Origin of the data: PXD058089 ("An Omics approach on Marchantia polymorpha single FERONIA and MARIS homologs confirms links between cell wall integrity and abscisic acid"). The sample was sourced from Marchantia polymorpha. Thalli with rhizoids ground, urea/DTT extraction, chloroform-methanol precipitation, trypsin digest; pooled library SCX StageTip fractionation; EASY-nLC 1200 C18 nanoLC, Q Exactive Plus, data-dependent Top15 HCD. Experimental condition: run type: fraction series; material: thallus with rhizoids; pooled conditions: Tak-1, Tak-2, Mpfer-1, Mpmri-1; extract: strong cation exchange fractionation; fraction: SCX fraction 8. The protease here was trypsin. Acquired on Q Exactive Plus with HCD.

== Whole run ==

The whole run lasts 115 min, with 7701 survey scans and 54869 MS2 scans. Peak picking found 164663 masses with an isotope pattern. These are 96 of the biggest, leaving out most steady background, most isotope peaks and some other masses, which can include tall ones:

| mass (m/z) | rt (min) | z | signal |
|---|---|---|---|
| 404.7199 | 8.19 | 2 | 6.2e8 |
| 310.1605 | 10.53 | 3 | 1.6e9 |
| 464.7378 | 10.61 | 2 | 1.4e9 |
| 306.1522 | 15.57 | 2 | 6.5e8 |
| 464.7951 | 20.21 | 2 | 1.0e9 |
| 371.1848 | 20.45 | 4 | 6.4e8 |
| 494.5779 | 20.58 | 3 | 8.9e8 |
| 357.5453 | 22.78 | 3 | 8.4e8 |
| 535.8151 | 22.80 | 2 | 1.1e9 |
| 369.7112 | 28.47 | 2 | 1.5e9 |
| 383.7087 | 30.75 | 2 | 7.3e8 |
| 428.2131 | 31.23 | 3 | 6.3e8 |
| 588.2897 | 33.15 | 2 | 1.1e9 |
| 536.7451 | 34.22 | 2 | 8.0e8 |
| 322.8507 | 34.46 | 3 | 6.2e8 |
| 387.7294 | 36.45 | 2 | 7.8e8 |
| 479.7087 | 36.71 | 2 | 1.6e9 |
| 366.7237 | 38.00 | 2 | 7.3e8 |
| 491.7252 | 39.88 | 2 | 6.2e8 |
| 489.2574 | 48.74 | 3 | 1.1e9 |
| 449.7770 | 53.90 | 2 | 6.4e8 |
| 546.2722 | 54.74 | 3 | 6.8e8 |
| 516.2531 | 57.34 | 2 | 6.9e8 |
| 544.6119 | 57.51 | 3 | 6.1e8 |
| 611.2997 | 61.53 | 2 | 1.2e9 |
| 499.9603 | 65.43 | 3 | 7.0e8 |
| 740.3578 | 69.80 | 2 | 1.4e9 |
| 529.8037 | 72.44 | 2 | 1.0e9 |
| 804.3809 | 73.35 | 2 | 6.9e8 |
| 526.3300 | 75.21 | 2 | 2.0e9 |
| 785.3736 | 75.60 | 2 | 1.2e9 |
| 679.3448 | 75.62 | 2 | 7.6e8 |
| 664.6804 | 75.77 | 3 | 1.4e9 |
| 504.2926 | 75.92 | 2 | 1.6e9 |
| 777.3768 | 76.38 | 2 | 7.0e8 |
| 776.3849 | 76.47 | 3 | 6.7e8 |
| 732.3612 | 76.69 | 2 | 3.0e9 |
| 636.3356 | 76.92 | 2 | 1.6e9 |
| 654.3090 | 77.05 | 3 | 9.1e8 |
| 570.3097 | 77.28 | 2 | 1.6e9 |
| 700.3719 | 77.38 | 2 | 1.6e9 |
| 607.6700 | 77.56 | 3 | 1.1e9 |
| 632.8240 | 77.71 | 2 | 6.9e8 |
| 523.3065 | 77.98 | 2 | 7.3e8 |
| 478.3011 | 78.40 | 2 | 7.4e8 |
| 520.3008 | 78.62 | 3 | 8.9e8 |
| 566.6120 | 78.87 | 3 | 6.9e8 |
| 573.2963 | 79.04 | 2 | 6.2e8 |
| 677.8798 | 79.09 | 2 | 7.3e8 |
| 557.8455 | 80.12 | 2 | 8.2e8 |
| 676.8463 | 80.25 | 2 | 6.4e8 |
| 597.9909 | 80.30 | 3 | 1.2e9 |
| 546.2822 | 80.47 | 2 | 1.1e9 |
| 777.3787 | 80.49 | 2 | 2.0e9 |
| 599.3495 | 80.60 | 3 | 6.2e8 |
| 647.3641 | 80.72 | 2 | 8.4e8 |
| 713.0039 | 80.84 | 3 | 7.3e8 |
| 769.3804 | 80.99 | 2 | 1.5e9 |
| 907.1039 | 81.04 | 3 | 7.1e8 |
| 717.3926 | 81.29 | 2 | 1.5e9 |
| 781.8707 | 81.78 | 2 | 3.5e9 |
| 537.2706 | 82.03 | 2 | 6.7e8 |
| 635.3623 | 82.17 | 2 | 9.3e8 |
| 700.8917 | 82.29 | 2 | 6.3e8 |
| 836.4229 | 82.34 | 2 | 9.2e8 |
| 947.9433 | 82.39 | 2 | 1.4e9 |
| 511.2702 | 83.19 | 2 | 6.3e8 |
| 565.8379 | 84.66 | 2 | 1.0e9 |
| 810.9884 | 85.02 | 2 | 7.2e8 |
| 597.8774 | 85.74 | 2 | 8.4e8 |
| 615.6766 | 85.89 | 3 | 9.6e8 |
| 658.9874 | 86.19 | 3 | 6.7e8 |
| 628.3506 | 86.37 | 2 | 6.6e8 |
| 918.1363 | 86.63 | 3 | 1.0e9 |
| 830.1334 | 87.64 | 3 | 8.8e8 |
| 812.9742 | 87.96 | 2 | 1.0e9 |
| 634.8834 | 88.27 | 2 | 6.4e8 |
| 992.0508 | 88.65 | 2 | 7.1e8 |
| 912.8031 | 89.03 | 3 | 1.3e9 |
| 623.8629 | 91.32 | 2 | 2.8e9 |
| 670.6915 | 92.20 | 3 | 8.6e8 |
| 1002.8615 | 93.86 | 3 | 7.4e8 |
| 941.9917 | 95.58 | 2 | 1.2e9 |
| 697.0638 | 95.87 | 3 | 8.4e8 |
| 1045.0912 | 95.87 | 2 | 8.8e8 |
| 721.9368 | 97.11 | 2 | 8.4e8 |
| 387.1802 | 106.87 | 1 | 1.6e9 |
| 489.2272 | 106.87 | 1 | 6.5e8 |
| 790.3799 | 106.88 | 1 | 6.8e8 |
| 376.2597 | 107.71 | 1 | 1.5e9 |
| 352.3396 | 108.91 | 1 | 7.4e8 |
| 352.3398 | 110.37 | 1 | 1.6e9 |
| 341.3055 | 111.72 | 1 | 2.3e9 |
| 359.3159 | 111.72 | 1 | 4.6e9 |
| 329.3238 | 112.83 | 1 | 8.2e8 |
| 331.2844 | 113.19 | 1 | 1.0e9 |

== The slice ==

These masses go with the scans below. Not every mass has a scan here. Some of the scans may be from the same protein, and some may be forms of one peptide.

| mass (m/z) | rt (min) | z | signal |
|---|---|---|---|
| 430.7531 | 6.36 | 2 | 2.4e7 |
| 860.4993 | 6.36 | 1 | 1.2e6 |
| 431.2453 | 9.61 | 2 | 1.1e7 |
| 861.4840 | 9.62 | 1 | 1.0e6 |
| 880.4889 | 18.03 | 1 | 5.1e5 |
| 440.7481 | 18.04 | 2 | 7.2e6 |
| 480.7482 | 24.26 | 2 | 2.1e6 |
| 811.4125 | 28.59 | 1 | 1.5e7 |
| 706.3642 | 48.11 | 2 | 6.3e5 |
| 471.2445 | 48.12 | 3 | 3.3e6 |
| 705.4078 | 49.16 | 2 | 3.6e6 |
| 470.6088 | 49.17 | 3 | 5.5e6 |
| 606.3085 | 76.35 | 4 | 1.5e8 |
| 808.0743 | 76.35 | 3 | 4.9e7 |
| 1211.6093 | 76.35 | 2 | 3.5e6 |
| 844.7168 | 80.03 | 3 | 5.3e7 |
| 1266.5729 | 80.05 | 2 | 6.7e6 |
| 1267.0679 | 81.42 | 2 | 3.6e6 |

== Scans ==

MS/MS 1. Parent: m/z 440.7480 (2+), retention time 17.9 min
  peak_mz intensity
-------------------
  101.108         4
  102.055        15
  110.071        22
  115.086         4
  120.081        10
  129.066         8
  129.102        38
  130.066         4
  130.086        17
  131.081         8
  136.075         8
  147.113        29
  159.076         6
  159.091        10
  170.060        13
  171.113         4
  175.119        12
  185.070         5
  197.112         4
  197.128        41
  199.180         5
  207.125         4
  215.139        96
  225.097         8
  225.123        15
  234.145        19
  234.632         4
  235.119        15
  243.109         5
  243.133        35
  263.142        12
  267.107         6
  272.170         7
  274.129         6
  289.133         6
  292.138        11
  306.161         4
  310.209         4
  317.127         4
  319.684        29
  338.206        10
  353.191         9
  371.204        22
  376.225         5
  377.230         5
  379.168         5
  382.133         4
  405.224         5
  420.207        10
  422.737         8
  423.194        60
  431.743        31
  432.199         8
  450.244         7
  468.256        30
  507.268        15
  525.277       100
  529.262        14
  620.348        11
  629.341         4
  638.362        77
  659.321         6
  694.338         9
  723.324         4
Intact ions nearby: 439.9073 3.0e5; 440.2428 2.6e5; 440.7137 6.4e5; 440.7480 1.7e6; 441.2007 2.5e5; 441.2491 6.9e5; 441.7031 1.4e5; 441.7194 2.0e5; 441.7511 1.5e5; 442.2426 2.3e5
Candidates, best first:
1. ELLGPHSK: near certain
Protein: Pyruvate kinase (AXG93_4080s1050, A0A176VWU9)
Ion assignments:
147.11  y1
234.15  y2
371.20  y3
468.26  y4
234.63  y4 2+
525.28  y5
263.14  y5 2+
638.36  y6
319.68  y6 2+
376.23  y7 2+
243.13  b2
129.10  y1-H2O
130.09  y1-NH3
353.19  y3-H2O
450.24  y4-H2O
507.27  y5-H2O
620.35  y6-H2O
225.12  b2-H2O
338.21  b3-H2O
629.34  b6-H2O
102.06  a1
215.14  a2
431.74  prec-H2O 2+
171.11  internal LG
207.13  internal PH-CO
225.10  internal HS
235.12  internal PH
292.14  internal GPH
405.22  internal LGPH
101.11  immonium K
110.07  immonium H

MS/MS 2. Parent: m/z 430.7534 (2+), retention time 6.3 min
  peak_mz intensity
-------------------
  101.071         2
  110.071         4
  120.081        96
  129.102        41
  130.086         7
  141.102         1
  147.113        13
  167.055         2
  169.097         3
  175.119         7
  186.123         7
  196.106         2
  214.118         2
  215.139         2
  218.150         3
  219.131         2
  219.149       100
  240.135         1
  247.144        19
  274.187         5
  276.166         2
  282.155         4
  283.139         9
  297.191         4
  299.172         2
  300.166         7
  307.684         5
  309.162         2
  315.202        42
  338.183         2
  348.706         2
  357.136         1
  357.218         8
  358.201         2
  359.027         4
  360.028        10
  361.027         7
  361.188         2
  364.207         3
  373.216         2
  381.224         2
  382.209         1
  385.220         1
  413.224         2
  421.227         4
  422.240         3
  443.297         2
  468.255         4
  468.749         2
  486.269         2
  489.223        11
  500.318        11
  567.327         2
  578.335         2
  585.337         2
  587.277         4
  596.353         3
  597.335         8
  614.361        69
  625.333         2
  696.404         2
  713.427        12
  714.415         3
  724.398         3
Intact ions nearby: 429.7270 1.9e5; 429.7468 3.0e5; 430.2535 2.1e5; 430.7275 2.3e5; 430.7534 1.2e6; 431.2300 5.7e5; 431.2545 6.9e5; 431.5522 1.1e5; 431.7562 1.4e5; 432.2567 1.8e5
Candidates, best first:
1. FVNGKPAK: near certain
Protein: Photosystem II reaction center Psb28 protein (AXG93_903s1130, A0A176W136)
Ion assignments:
147.11  y1
218.15  y2
315.20  y3
443.30  y4
500.32  y5
614.36  y6
307.68  y6 2+
713.43  y7
357.22  y7 2+
247.14  b2
361.19  b3
129.10  y1-H2O
130.09  y1-NH3
297.19  y3-H2O
597.34  y6-NH3
299.17  y6-NH3 2+
696.40  y7-NH3
348.71  y7-NH3 2+
219.15  a2
422.24  prec-NH3 2+
141.10  internal PA-CO
169.10  internal PA
186.12  internal GK
214.12  internal VN
300.17  internal NGK
120.08  immonium F

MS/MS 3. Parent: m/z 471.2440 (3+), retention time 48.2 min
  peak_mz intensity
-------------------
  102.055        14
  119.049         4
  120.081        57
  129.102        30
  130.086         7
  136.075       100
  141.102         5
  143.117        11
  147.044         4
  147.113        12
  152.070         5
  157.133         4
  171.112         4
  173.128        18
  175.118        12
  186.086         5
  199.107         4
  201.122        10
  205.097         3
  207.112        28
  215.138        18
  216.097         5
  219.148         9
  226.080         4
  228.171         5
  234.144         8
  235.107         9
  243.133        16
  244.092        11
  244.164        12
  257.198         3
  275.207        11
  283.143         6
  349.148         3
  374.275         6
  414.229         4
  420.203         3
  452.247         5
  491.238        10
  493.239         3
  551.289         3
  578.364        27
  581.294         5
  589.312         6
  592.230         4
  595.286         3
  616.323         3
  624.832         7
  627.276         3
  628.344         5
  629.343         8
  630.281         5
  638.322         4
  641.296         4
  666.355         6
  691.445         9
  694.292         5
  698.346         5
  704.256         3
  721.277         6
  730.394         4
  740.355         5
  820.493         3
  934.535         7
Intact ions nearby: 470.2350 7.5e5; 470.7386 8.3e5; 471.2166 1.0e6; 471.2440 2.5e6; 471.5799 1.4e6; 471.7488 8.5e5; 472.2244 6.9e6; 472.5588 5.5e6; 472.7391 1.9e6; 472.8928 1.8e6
Candidates, best first:
1. YANENELGFVKK: near certain
Protein: Photosystem II reaction center Psb28 protein (AXG93_903s1130, A0A176W136)
Ion assignments:
147.11  y1
275.21  y2
374.28  y3
578.36  y5
691.45  y6
820.49  y7
934.54  y8
589.31  y10 2+
624.83  y11 2+
235.11  b2
349.15  b3
592.23  b5
721.28  b6
129.10  y1-H2O
130.09  y1-NH3
257.20  y2-H2O
616.32  y11-NH3 2+
704.26  b6-NH3
207.11  a2
143.12  internal LG-CO
171.11  internal LG
186.09  internal AN
205.10  internal GF
215.14  internal EL-CO
216.10  internal NE-CO
226.08  internal NE-H2O
228.17  internal VK
243.13  internal EL
244.09  internal NE
102.06  immonium E
120.08  immonium F
136.08  immonium Y

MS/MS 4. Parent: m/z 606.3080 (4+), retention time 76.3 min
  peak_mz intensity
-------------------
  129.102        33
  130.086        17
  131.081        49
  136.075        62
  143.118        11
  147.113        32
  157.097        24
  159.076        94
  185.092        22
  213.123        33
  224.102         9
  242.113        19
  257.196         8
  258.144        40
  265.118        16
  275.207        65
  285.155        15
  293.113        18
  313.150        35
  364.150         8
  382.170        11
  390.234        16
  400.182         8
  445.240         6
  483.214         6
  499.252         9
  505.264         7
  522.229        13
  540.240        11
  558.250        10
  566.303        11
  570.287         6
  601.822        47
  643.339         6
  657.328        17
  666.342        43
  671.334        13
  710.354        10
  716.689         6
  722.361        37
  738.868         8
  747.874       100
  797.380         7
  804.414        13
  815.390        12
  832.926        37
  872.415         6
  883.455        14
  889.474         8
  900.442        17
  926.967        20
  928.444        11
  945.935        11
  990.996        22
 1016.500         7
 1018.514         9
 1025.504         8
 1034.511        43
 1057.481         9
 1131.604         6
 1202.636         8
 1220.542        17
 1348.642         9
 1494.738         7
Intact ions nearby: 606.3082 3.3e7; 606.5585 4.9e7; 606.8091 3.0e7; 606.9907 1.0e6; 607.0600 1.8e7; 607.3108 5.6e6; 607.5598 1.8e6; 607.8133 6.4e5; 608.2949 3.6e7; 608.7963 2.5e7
Candidates, best first:
1. SAVPSGASTGIYEALELRDDDKK: near certain
Protein: phosphopyruvate hydratase (AXG93_2839s1230, A0A176VEL9)
Ion assignments:
147.11  y1
275.21  y2
390.23  y3
505.26  y4
889.47  y7
445.24  y7 2+
1018.51  y8
1131.60  y9
566.30  y9 2+
1202.64  y10
601.82  y10 2+
666.34  y11 2+
1494.74  y12
747.87  y12 2+
804.41  y13 2+
832.93  y14 2+
883.46  y15 2+
926.97  y16 2+
991.00  y18 2+
1034.51  y19 2+
722.36  y20 3+
159.08  b2
258.14  b3
499.25  b6
570.29  b7
815.39  b10
129.10  y1-H2O
130.09  y1-NH3
257.20  y2-H2O
738.87  y12-H2O 2+
1025.50  y19-H2O 2+
797.38  b10-H2O
131.08  a2
157.10  internal PS-CO
185.09  internal PS
224.10  internal PSG-H2O
242.11  internal PSG
265.12  internal YE-CO
293.11  internal YE
313.15  internal PSGA
364.15  internal YEA
400.18  internal PSGAS
136.08  immonium Y

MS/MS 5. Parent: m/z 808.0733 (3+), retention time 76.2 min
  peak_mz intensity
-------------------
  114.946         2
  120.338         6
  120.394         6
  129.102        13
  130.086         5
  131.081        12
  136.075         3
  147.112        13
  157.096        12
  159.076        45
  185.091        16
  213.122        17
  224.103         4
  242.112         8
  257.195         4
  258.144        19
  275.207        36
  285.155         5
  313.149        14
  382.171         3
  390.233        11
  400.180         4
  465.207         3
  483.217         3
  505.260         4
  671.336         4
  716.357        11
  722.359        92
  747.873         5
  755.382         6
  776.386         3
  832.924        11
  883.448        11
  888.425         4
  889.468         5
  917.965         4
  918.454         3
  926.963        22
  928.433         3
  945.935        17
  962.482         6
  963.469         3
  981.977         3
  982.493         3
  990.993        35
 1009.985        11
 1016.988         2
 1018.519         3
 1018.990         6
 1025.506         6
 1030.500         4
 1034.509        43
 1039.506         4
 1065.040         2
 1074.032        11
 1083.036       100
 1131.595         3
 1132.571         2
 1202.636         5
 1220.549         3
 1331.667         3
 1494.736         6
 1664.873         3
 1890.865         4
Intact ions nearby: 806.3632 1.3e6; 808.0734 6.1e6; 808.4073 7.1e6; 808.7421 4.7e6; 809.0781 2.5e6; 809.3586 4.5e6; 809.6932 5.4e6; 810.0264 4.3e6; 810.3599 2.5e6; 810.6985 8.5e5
The same neutral mass as scan 4, at another charge and at about the same time. The peaks in common include scan 4's y12, y12 2+, y14 2+, y15 2+, y16 2+, y18 2+, y19 2+ and y20 3+.
Candidates, best first:
1. SAVPSGASTGIYEALELRDDDKK: near certain
Protein: phosphopyruvate hydratase (AXG93_2839s1230, A0A176VEL9)
Ion assignments:
147.11  y1
275.21  y2
390.23  y3
505.26  y4
776.39  y6
889.47  y7
1018.52  y8
1131.60  y9
1202.64  y10
1331.67  y11
1494.74  y12
747.87  y12 2+
832.92  y14 2+
883.45  y15 2+
926.96  y16 2+
962.48  y17 2+
990.99  y18 2+
1034.51  y19 2+
1083.04  y20 2+
722.36  y20 3+
1132.57  y21 2+
755.38  y21 3+
159.08  b2
258.14  b3
1016.99  b20 2+
129.10  y1-H2O
130.09  y1-NH3
257.20  y2-H2O
917.97  y16-H2O 2+
918.45  y16-NH3 2+
1025.51  y19-H2O 2+
1074.03  y20-H2O 2+
131.08  a2
157.10  internal PS-CO
185.09  internal PS
224.10  internal PSG-H2O
242.11  internal PSG
313.15  internal PSGA
400.18  internal PSGAS
136.08  immonium Y

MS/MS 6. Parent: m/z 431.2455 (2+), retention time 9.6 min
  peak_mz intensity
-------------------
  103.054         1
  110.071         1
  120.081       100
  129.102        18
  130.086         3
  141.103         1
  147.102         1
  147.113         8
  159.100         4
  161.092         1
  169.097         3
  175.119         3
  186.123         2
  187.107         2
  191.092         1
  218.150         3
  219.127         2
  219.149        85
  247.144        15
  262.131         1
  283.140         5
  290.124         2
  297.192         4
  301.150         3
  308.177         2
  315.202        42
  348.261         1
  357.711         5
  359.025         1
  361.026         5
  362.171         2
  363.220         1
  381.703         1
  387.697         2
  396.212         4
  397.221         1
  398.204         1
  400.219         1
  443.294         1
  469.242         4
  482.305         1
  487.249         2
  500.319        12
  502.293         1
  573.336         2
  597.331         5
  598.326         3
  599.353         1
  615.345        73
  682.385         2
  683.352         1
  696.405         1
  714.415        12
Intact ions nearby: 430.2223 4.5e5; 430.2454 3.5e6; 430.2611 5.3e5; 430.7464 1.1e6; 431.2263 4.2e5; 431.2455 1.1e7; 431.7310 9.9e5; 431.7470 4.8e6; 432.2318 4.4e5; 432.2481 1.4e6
Relative to scan 2, the neutral mass is about 0.98 Da heavier. Recurring here: scan 2's b2, y1, y2, y3, y4 and y5. Shifted by that mass, divided by the ion's charge: that scan's b3 to 362.17, y6 to 615.35, y6 2+ to 308.18, y7 to 714.42, y7 2+ to 357.71.
Candidates, best first:
1. FVN(+0.98)GKPAK: near certain
Protein: Photosystem II reaction center Psb28 protein (AXG93_903s1130, A0A176W136)
Ion assignments:
147.11  y1
218.15  y2
315.20  y3
443.29  y4
500.32  y5
615.35  y6
308.18  y6 2+
714.42  y7
357.71  y7 2+
247.14  b2
362.17  b3
129.10  y1-H2O
130.09  y1-NH3
297.19  y3-H2O
219.15  a2
141.10  internal PA-CO
169.10  internal PA
186.12  internal GK
301.15  internal N(+0.98)GK
398.20  internal N(+0.98)GKP
400.22  internal VN(+0.98)GK
120.08  immonium F

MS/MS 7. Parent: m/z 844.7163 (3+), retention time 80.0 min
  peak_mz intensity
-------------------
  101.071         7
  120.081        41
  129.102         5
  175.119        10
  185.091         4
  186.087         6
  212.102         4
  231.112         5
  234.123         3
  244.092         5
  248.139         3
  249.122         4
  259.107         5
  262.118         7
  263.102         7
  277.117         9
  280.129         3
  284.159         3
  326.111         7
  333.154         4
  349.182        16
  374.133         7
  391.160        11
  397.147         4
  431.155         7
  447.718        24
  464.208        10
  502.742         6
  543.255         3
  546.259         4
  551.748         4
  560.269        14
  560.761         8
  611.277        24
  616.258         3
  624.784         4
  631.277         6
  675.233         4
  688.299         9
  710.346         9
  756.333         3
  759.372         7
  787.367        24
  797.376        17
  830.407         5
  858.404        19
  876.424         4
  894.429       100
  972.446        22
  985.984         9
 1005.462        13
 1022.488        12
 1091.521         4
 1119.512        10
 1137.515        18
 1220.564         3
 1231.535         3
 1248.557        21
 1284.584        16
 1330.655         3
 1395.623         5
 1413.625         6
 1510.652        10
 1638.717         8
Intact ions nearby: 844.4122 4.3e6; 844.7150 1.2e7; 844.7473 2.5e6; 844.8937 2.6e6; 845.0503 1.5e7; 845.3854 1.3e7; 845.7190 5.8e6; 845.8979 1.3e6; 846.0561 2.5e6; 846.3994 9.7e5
Candidates, best first:
1. SRDGTNGVANFEFDQPSVFDSSR: near certain
Protein: Photosystem II reaction center Psb28 protein (AXG93_903s1130, A0A176W136)
Ion assignments:
175.12  y1
349.18  y3
464.21  y4
611.28  y5
710.35  y6
797.38  y7
894.43  y8
447.72  y8 2+
1022.49  y9
1137.52  y10
1284.58  y11
1413.63  y12
631.28  b6
688.30  b7
787.37  b8
858.40  b9
972.45  b10
1119.51  b11
1248.56  b12
624.78  b12 2+
1395.62  b13
1510.65  b14
1638.72  b15
876.42  y8-H2O
1005.46  y9-NH3
502.74  y9-H2O 2+
551.75  b11-NH3 2+
1231.54  b12-NH3
759.37  a8
830.41  a9
1091.52  a11
1220.56  a12
185.09  internal PS
186.09  internal AN
234.12  internal NF-CO
244.09  internal DQ
249.12  internal FE-CO
259.11  internal FE-H2O
262.12  internal NF
263.10  internal FD
277.12  internal FE
284.16  internal PSV
333.15  internal ANF
391.16  internal NFE
101.07  immonium Q
120.08  immonium F

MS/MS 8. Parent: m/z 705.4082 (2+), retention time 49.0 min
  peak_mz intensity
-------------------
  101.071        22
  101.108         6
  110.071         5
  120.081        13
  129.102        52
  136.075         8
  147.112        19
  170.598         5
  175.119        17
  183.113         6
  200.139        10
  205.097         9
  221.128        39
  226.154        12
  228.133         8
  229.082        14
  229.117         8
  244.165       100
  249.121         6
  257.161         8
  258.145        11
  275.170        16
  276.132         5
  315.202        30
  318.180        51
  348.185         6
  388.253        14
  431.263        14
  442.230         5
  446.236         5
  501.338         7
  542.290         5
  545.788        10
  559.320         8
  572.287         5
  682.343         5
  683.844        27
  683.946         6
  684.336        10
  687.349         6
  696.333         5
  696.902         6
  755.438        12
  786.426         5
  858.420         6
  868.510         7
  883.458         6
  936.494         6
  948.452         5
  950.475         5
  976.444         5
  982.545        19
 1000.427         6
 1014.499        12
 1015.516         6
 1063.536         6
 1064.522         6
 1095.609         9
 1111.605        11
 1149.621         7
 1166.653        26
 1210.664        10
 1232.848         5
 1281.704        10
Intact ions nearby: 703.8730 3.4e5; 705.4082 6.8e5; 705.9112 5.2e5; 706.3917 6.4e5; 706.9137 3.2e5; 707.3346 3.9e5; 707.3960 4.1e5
Candidates, best first:
1. KAVENINNVLAPK: near certain
Protein: phosphopyruvate hydratase (AXG93_2839s1230, A0A176VEL9)
Ion assignments:
147.11  y1
244.17  y2
315.20  y3
755.44  y7
868.51  y8
1111.61  y10
1210.66  y11
1281.70  y12
200.14  b2
542.29  b5
883.46  b8
442.23  b8 2+
1095.61  b10
1166.65  b11
129.10  y1-H2O
226.15  y2-H2O
183.11  b2-NH3
1149.62  b11-NH3
101.11  a1
696.90  prec-NH3 2+

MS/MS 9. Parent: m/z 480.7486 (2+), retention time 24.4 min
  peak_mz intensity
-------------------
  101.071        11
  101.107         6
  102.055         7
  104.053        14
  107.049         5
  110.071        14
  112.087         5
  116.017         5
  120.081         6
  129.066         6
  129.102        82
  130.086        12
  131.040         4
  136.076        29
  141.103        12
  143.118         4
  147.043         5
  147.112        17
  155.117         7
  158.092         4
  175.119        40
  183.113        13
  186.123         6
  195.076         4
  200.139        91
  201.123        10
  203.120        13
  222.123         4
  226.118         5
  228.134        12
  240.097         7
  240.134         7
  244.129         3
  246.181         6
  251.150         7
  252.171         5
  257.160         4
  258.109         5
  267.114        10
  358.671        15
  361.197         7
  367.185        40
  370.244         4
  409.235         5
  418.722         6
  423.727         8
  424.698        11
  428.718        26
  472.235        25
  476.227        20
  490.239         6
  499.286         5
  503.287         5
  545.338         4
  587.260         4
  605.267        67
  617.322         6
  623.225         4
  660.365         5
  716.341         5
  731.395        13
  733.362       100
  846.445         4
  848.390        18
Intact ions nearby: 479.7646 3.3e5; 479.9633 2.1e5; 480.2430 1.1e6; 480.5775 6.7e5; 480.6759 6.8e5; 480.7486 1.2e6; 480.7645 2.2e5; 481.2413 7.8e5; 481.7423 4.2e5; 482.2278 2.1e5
Candidates, best first:
1. NIKEWDR: near certain
Protein: Photosystem II reaction center Psb28 protein (AXG93_903s1130, A0A176W136)
Ion assignments:
175.12  y1
476.23  y3
605.27  y4
733.36  y5
367.19  y5 2+
846.45  y6
423.73  y6 2+
228.13  b2
158.09  y1-NH3
587.26  y4-H2O
716.34  y5-NH3
358.67  y5-NH3 2+
200.14  a2
472.24  prec-NH3 2+
101.11  immonium K
102.06  immonium E
112.09  immonium R-NH3

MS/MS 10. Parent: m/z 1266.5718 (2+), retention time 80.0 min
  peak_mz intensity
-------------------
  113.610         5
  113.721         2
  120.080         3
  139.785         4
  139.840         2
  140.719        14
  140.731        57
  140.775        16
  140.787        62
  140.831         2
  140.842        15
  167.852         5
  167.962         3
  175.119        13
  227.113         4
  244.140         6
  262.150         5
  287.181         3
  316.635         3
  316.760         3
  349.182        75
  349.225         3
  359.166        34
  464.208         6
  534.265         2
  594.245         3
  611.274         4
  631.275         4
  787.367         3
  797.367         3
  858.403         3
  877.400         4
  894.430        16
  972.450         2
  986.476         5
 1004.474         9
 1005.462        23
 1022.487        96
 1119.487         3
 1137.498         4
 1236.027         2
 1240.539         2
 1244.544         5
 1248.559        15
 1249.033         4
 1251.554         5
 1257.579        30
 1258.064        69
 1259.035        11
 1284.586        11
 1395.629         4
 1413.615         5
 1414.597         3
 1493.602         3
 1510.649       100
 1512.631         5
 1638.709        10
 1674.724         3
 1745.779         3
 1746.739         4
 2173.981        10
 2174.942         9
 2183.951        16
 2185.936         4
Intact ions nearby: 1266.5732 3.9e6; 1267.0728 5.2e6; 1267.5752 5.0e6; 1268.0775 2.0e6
Same neutral mass as scan 7, in a different charge state and at about the same time. Recurring here: that scan's y4, y5, y7, y8, y9, y10, y11 and y12.
Candidates, best first:
1. SRDGTNGVANFEFDQPSVFDSSR: near certain
Protein: Photosystem II reaction center Psb28 protein (AXG93_903s1130, A0A176W136)
Ion assignments:
175.12  y1
262.15  y2
349.18  y3
464.21  y4
611.27  y5
797.37  y7
894.43  y8
1022.49  y9
1137.50  y10
1284.59  y11
1413.62  y12
1674.72  y14
1745.78  y15
2173.98  y20
244.14  b2
359.17  b3
631.28  b6
787.37  b8
858.40  b9
972.45  b10
1248.56  b12
1395.63  b13
1510.65  b14
1638.71  b15
2183.95  b20
594.25  y5-NH3
877.40  y8-NH3
1004.47  y9-H2O
1005.46  y9-NH3
227.11  b2-NH3
1257.58  prec-H2O 2+
1258.06  prec-NH3 2+
120.08  immonium F

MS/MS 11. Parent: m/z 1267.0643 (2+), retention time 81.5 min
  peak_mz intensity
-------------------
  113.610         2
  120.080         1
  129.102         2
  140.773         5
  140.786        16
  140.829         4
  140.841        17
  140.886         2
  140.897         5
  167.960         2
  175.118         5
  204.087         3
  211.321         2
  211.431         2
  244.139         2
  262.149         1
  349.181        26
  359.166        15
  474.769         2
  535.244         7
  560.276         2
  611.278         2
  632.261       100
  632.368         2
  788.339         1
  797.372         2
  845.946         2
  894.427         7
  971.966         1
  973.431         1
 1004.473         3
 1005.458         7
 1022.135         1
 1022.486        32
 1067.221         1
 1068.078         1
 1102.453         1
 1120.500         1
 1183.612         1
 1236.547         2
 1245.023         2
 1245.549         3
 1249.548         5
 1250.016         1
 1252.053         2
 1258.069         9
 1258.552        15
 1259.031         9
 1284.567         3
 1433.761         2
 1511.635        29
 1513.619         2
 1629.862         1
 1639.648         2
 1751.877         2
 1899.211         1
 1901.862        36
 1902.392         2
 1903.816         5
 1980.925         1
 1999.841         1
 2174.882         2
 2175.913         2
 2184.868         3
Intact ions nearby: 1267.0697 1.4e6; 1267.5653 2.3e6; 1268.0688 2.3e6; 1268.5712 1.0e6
Against scan 10, this peptide measures about 0.99 Da heavier. Recurring here: that scan's y1, y2, y3, y5, y7, y8, y9 and y11. Moved by the same mass: scan 10's b6 to 632.26, b8 to 788.34, b10 to 973.43, b12 to 1249.55, b14 to 1511.64.
Candidates, best first:
1. SRDGTN(+0.98)GVANFEFDQPSVFDSSR: near certain
Protein: Photosystem II reaction center Psb28 protein (AXG93_903s1130, A0A176W136)
Ion assignments:
175.12  y1
262.15  y2
349.18  y3
611.28  y5
797.37  y7
894.43  y8
1022.49  y9
1284.57  y11
1901.86  y17
244.14  b2
359.17  b3
632.26  b6
788.34  b8
973.43  b10
1120.50  b11
1249.55  b12
1511.64  b14
1004.47  y9-H2O
1005.46  y9-NH3
1999.84  y18-NH3
1258.07  prec-H2O 2+
1258.55  prec-NH3 2+
120.08  immonium F

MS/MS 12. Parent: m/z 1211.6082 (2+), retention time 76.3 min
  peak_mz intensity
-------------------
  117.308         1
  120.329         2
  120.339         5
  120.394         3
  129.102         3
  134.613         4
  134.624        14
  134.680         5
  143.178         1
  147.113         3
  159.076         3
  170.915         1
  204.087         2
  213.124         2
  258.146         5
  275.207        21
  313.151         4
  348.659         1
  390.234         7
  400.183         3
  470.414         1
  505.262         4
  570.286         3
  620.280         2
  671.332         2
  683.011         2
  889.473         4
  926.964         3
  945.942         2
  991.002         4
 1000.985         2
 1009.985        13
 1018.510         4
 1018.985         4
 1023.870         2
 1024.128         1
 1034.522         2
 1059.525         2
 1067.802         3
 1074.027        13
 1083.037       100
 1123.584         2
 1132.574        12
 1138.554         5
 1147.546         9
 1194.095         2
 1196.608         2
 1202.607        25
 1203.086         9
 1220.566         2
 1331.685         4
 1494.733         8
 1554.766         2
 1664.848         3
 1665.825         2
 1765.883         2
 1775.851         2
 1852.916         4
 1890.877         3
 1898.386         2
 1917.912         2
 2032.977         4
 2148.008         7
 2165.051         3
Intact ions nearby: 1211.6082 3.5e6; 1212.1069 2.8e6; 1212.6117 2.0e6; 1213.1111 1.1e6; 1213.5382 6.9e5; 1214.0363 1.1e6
The same neutral mass as scan 4, in a different charge state and at about the same time. Recurring here: that scan's y3, y4, y7, y8, y12, y16 2+, y18 2+ and y19 2+.
Candidates, best first:
1. SAVPSGASTGIYEALELRDDDKK: near certain
Protein: phosphopyruvate hydratase (AXG93_2839s1230, A0A176VEL9)
Ion assignments:
147.11  y1
275.21  y2
390.23  y3
505.26  y4
620.28  y5
889.47  y7
1018.51  y8
1331.69  y11
1494.73  y12
1664.85  y14
1765.88  y15
1852.92  y16
926.96  y16 2+
991.00  y18 2+
1034.52  y19 2+
2165.05  y20
1083.04  y20 2+
1132.57  y21 2+
159.08  b2
258.15  b3
570.29  b7
1220.57  b13
2032.98  b20
2148.01  b21
1138.55  b22 2+
129.10  y1-H2O
1074.03  y20-H2O 2+
1123.58  y21-H2O 2+
1202.61  prec-H2O 2+
1203.09  prec-NH3 2+
313.15  internal PSGA
400.18  internal PSGAS

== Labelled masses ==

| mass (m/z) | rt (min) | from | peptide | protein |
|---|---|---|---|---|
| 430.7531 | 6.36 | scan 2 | FVNGKPAK | Photosystem II reaction center Psb28 protein (A0A176W136) |
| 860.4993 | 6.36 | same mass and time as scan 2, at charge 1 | FVNGKPAK | Photosystem II reaction center Psb28 protein (A0A176W136) |
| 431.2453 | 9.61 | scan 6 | FVN(+0.98)GKPAK | Photosystem II reaction center Psb28 protein (A0A176W136) |
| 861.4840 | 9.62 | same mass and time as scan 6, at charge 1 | FVN(+0.98)GKPAK | Photosystem II reaction center Psb28 protein (A0A176W136) |
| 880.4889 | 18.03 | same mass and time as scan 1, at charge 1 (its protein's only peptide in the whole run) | ELLGPHSK | Pyruvate kinase (A0A176VWU9) (rests on one peptide) |
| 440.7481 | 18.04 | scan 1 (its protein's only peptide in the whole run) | ELLGPHSK | Pyruvate kinase (A0A176VWU9) (rests on one peptide) |
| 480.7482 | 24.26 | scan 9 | NIKEWDR | Photosystem II reaction center Psb28 protein (A0A176W136) |
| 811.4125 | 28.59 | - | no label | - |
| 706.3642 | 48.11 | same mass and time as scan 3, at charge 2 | YANENELGFVKK | Photosystem II reaction center Psb28 protein (A0A176W136) |
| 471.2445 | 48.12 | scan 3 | YANENELGFVKK | Photosystem II reaction center Psb28 protein (A0A176W136) |
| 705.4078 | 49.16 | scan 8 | KAVENINNVLAPK | phosphopyruvate hydratase (A0A176VEL9) |
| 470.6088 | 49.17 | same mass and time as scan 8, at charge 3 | KAVENINNVLAPK | phosphopyruvate hydratase (A0A176VEL9) |
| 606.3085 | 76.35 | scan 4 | SAVPSGASTGIYEALELRDDDKK | phosphopyruvate hydratase (A0A176VEL9) |
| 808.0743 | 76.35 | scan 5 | SAVPSGASTGIYEALELRDDDKK | phosphopyruvate hydratase (A0A176VEL9) |
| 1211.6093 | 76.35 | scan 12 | SAVPSGASTGIYEALELRDDDKK | phosphopyruvate hydratase (A0A176VEL9) |
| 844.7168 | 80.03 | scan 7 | SRDGTNGVANFEFDQPSVFDSSR | Photosystem II reaction center Psb28 protein (A0A176W136) |
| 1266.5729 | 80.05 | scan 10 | SRDGTNGVANFEFDQPSVFDSSR | Photosystem II reaction center Psb28 protein (A0A176W136) |
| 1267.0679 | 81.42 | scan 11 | SRDGTN(+0.98)GVANFEFDQPSVFDSSR | Photosystem II reaction center Psb28 protein (A0A176W136) |

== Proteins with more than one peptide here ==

- Scans 2, 3, 6, 7, 9, 10 and 11: 4 peptides of Photosystem II reaction center Psb28 protein (AXG93_903s1130, A0A176W136). These scans cover residues 186-208, 234-241, 250-256 and 264-275 of its 276 residues.
- Scans 4, 5, 8 and 12: 2 peptides of phosphopyruvate hydratase (AXG93_2839s1230, A0A176VEL9). These scans cover residues 82-104 and 113-125 of its 479 residues.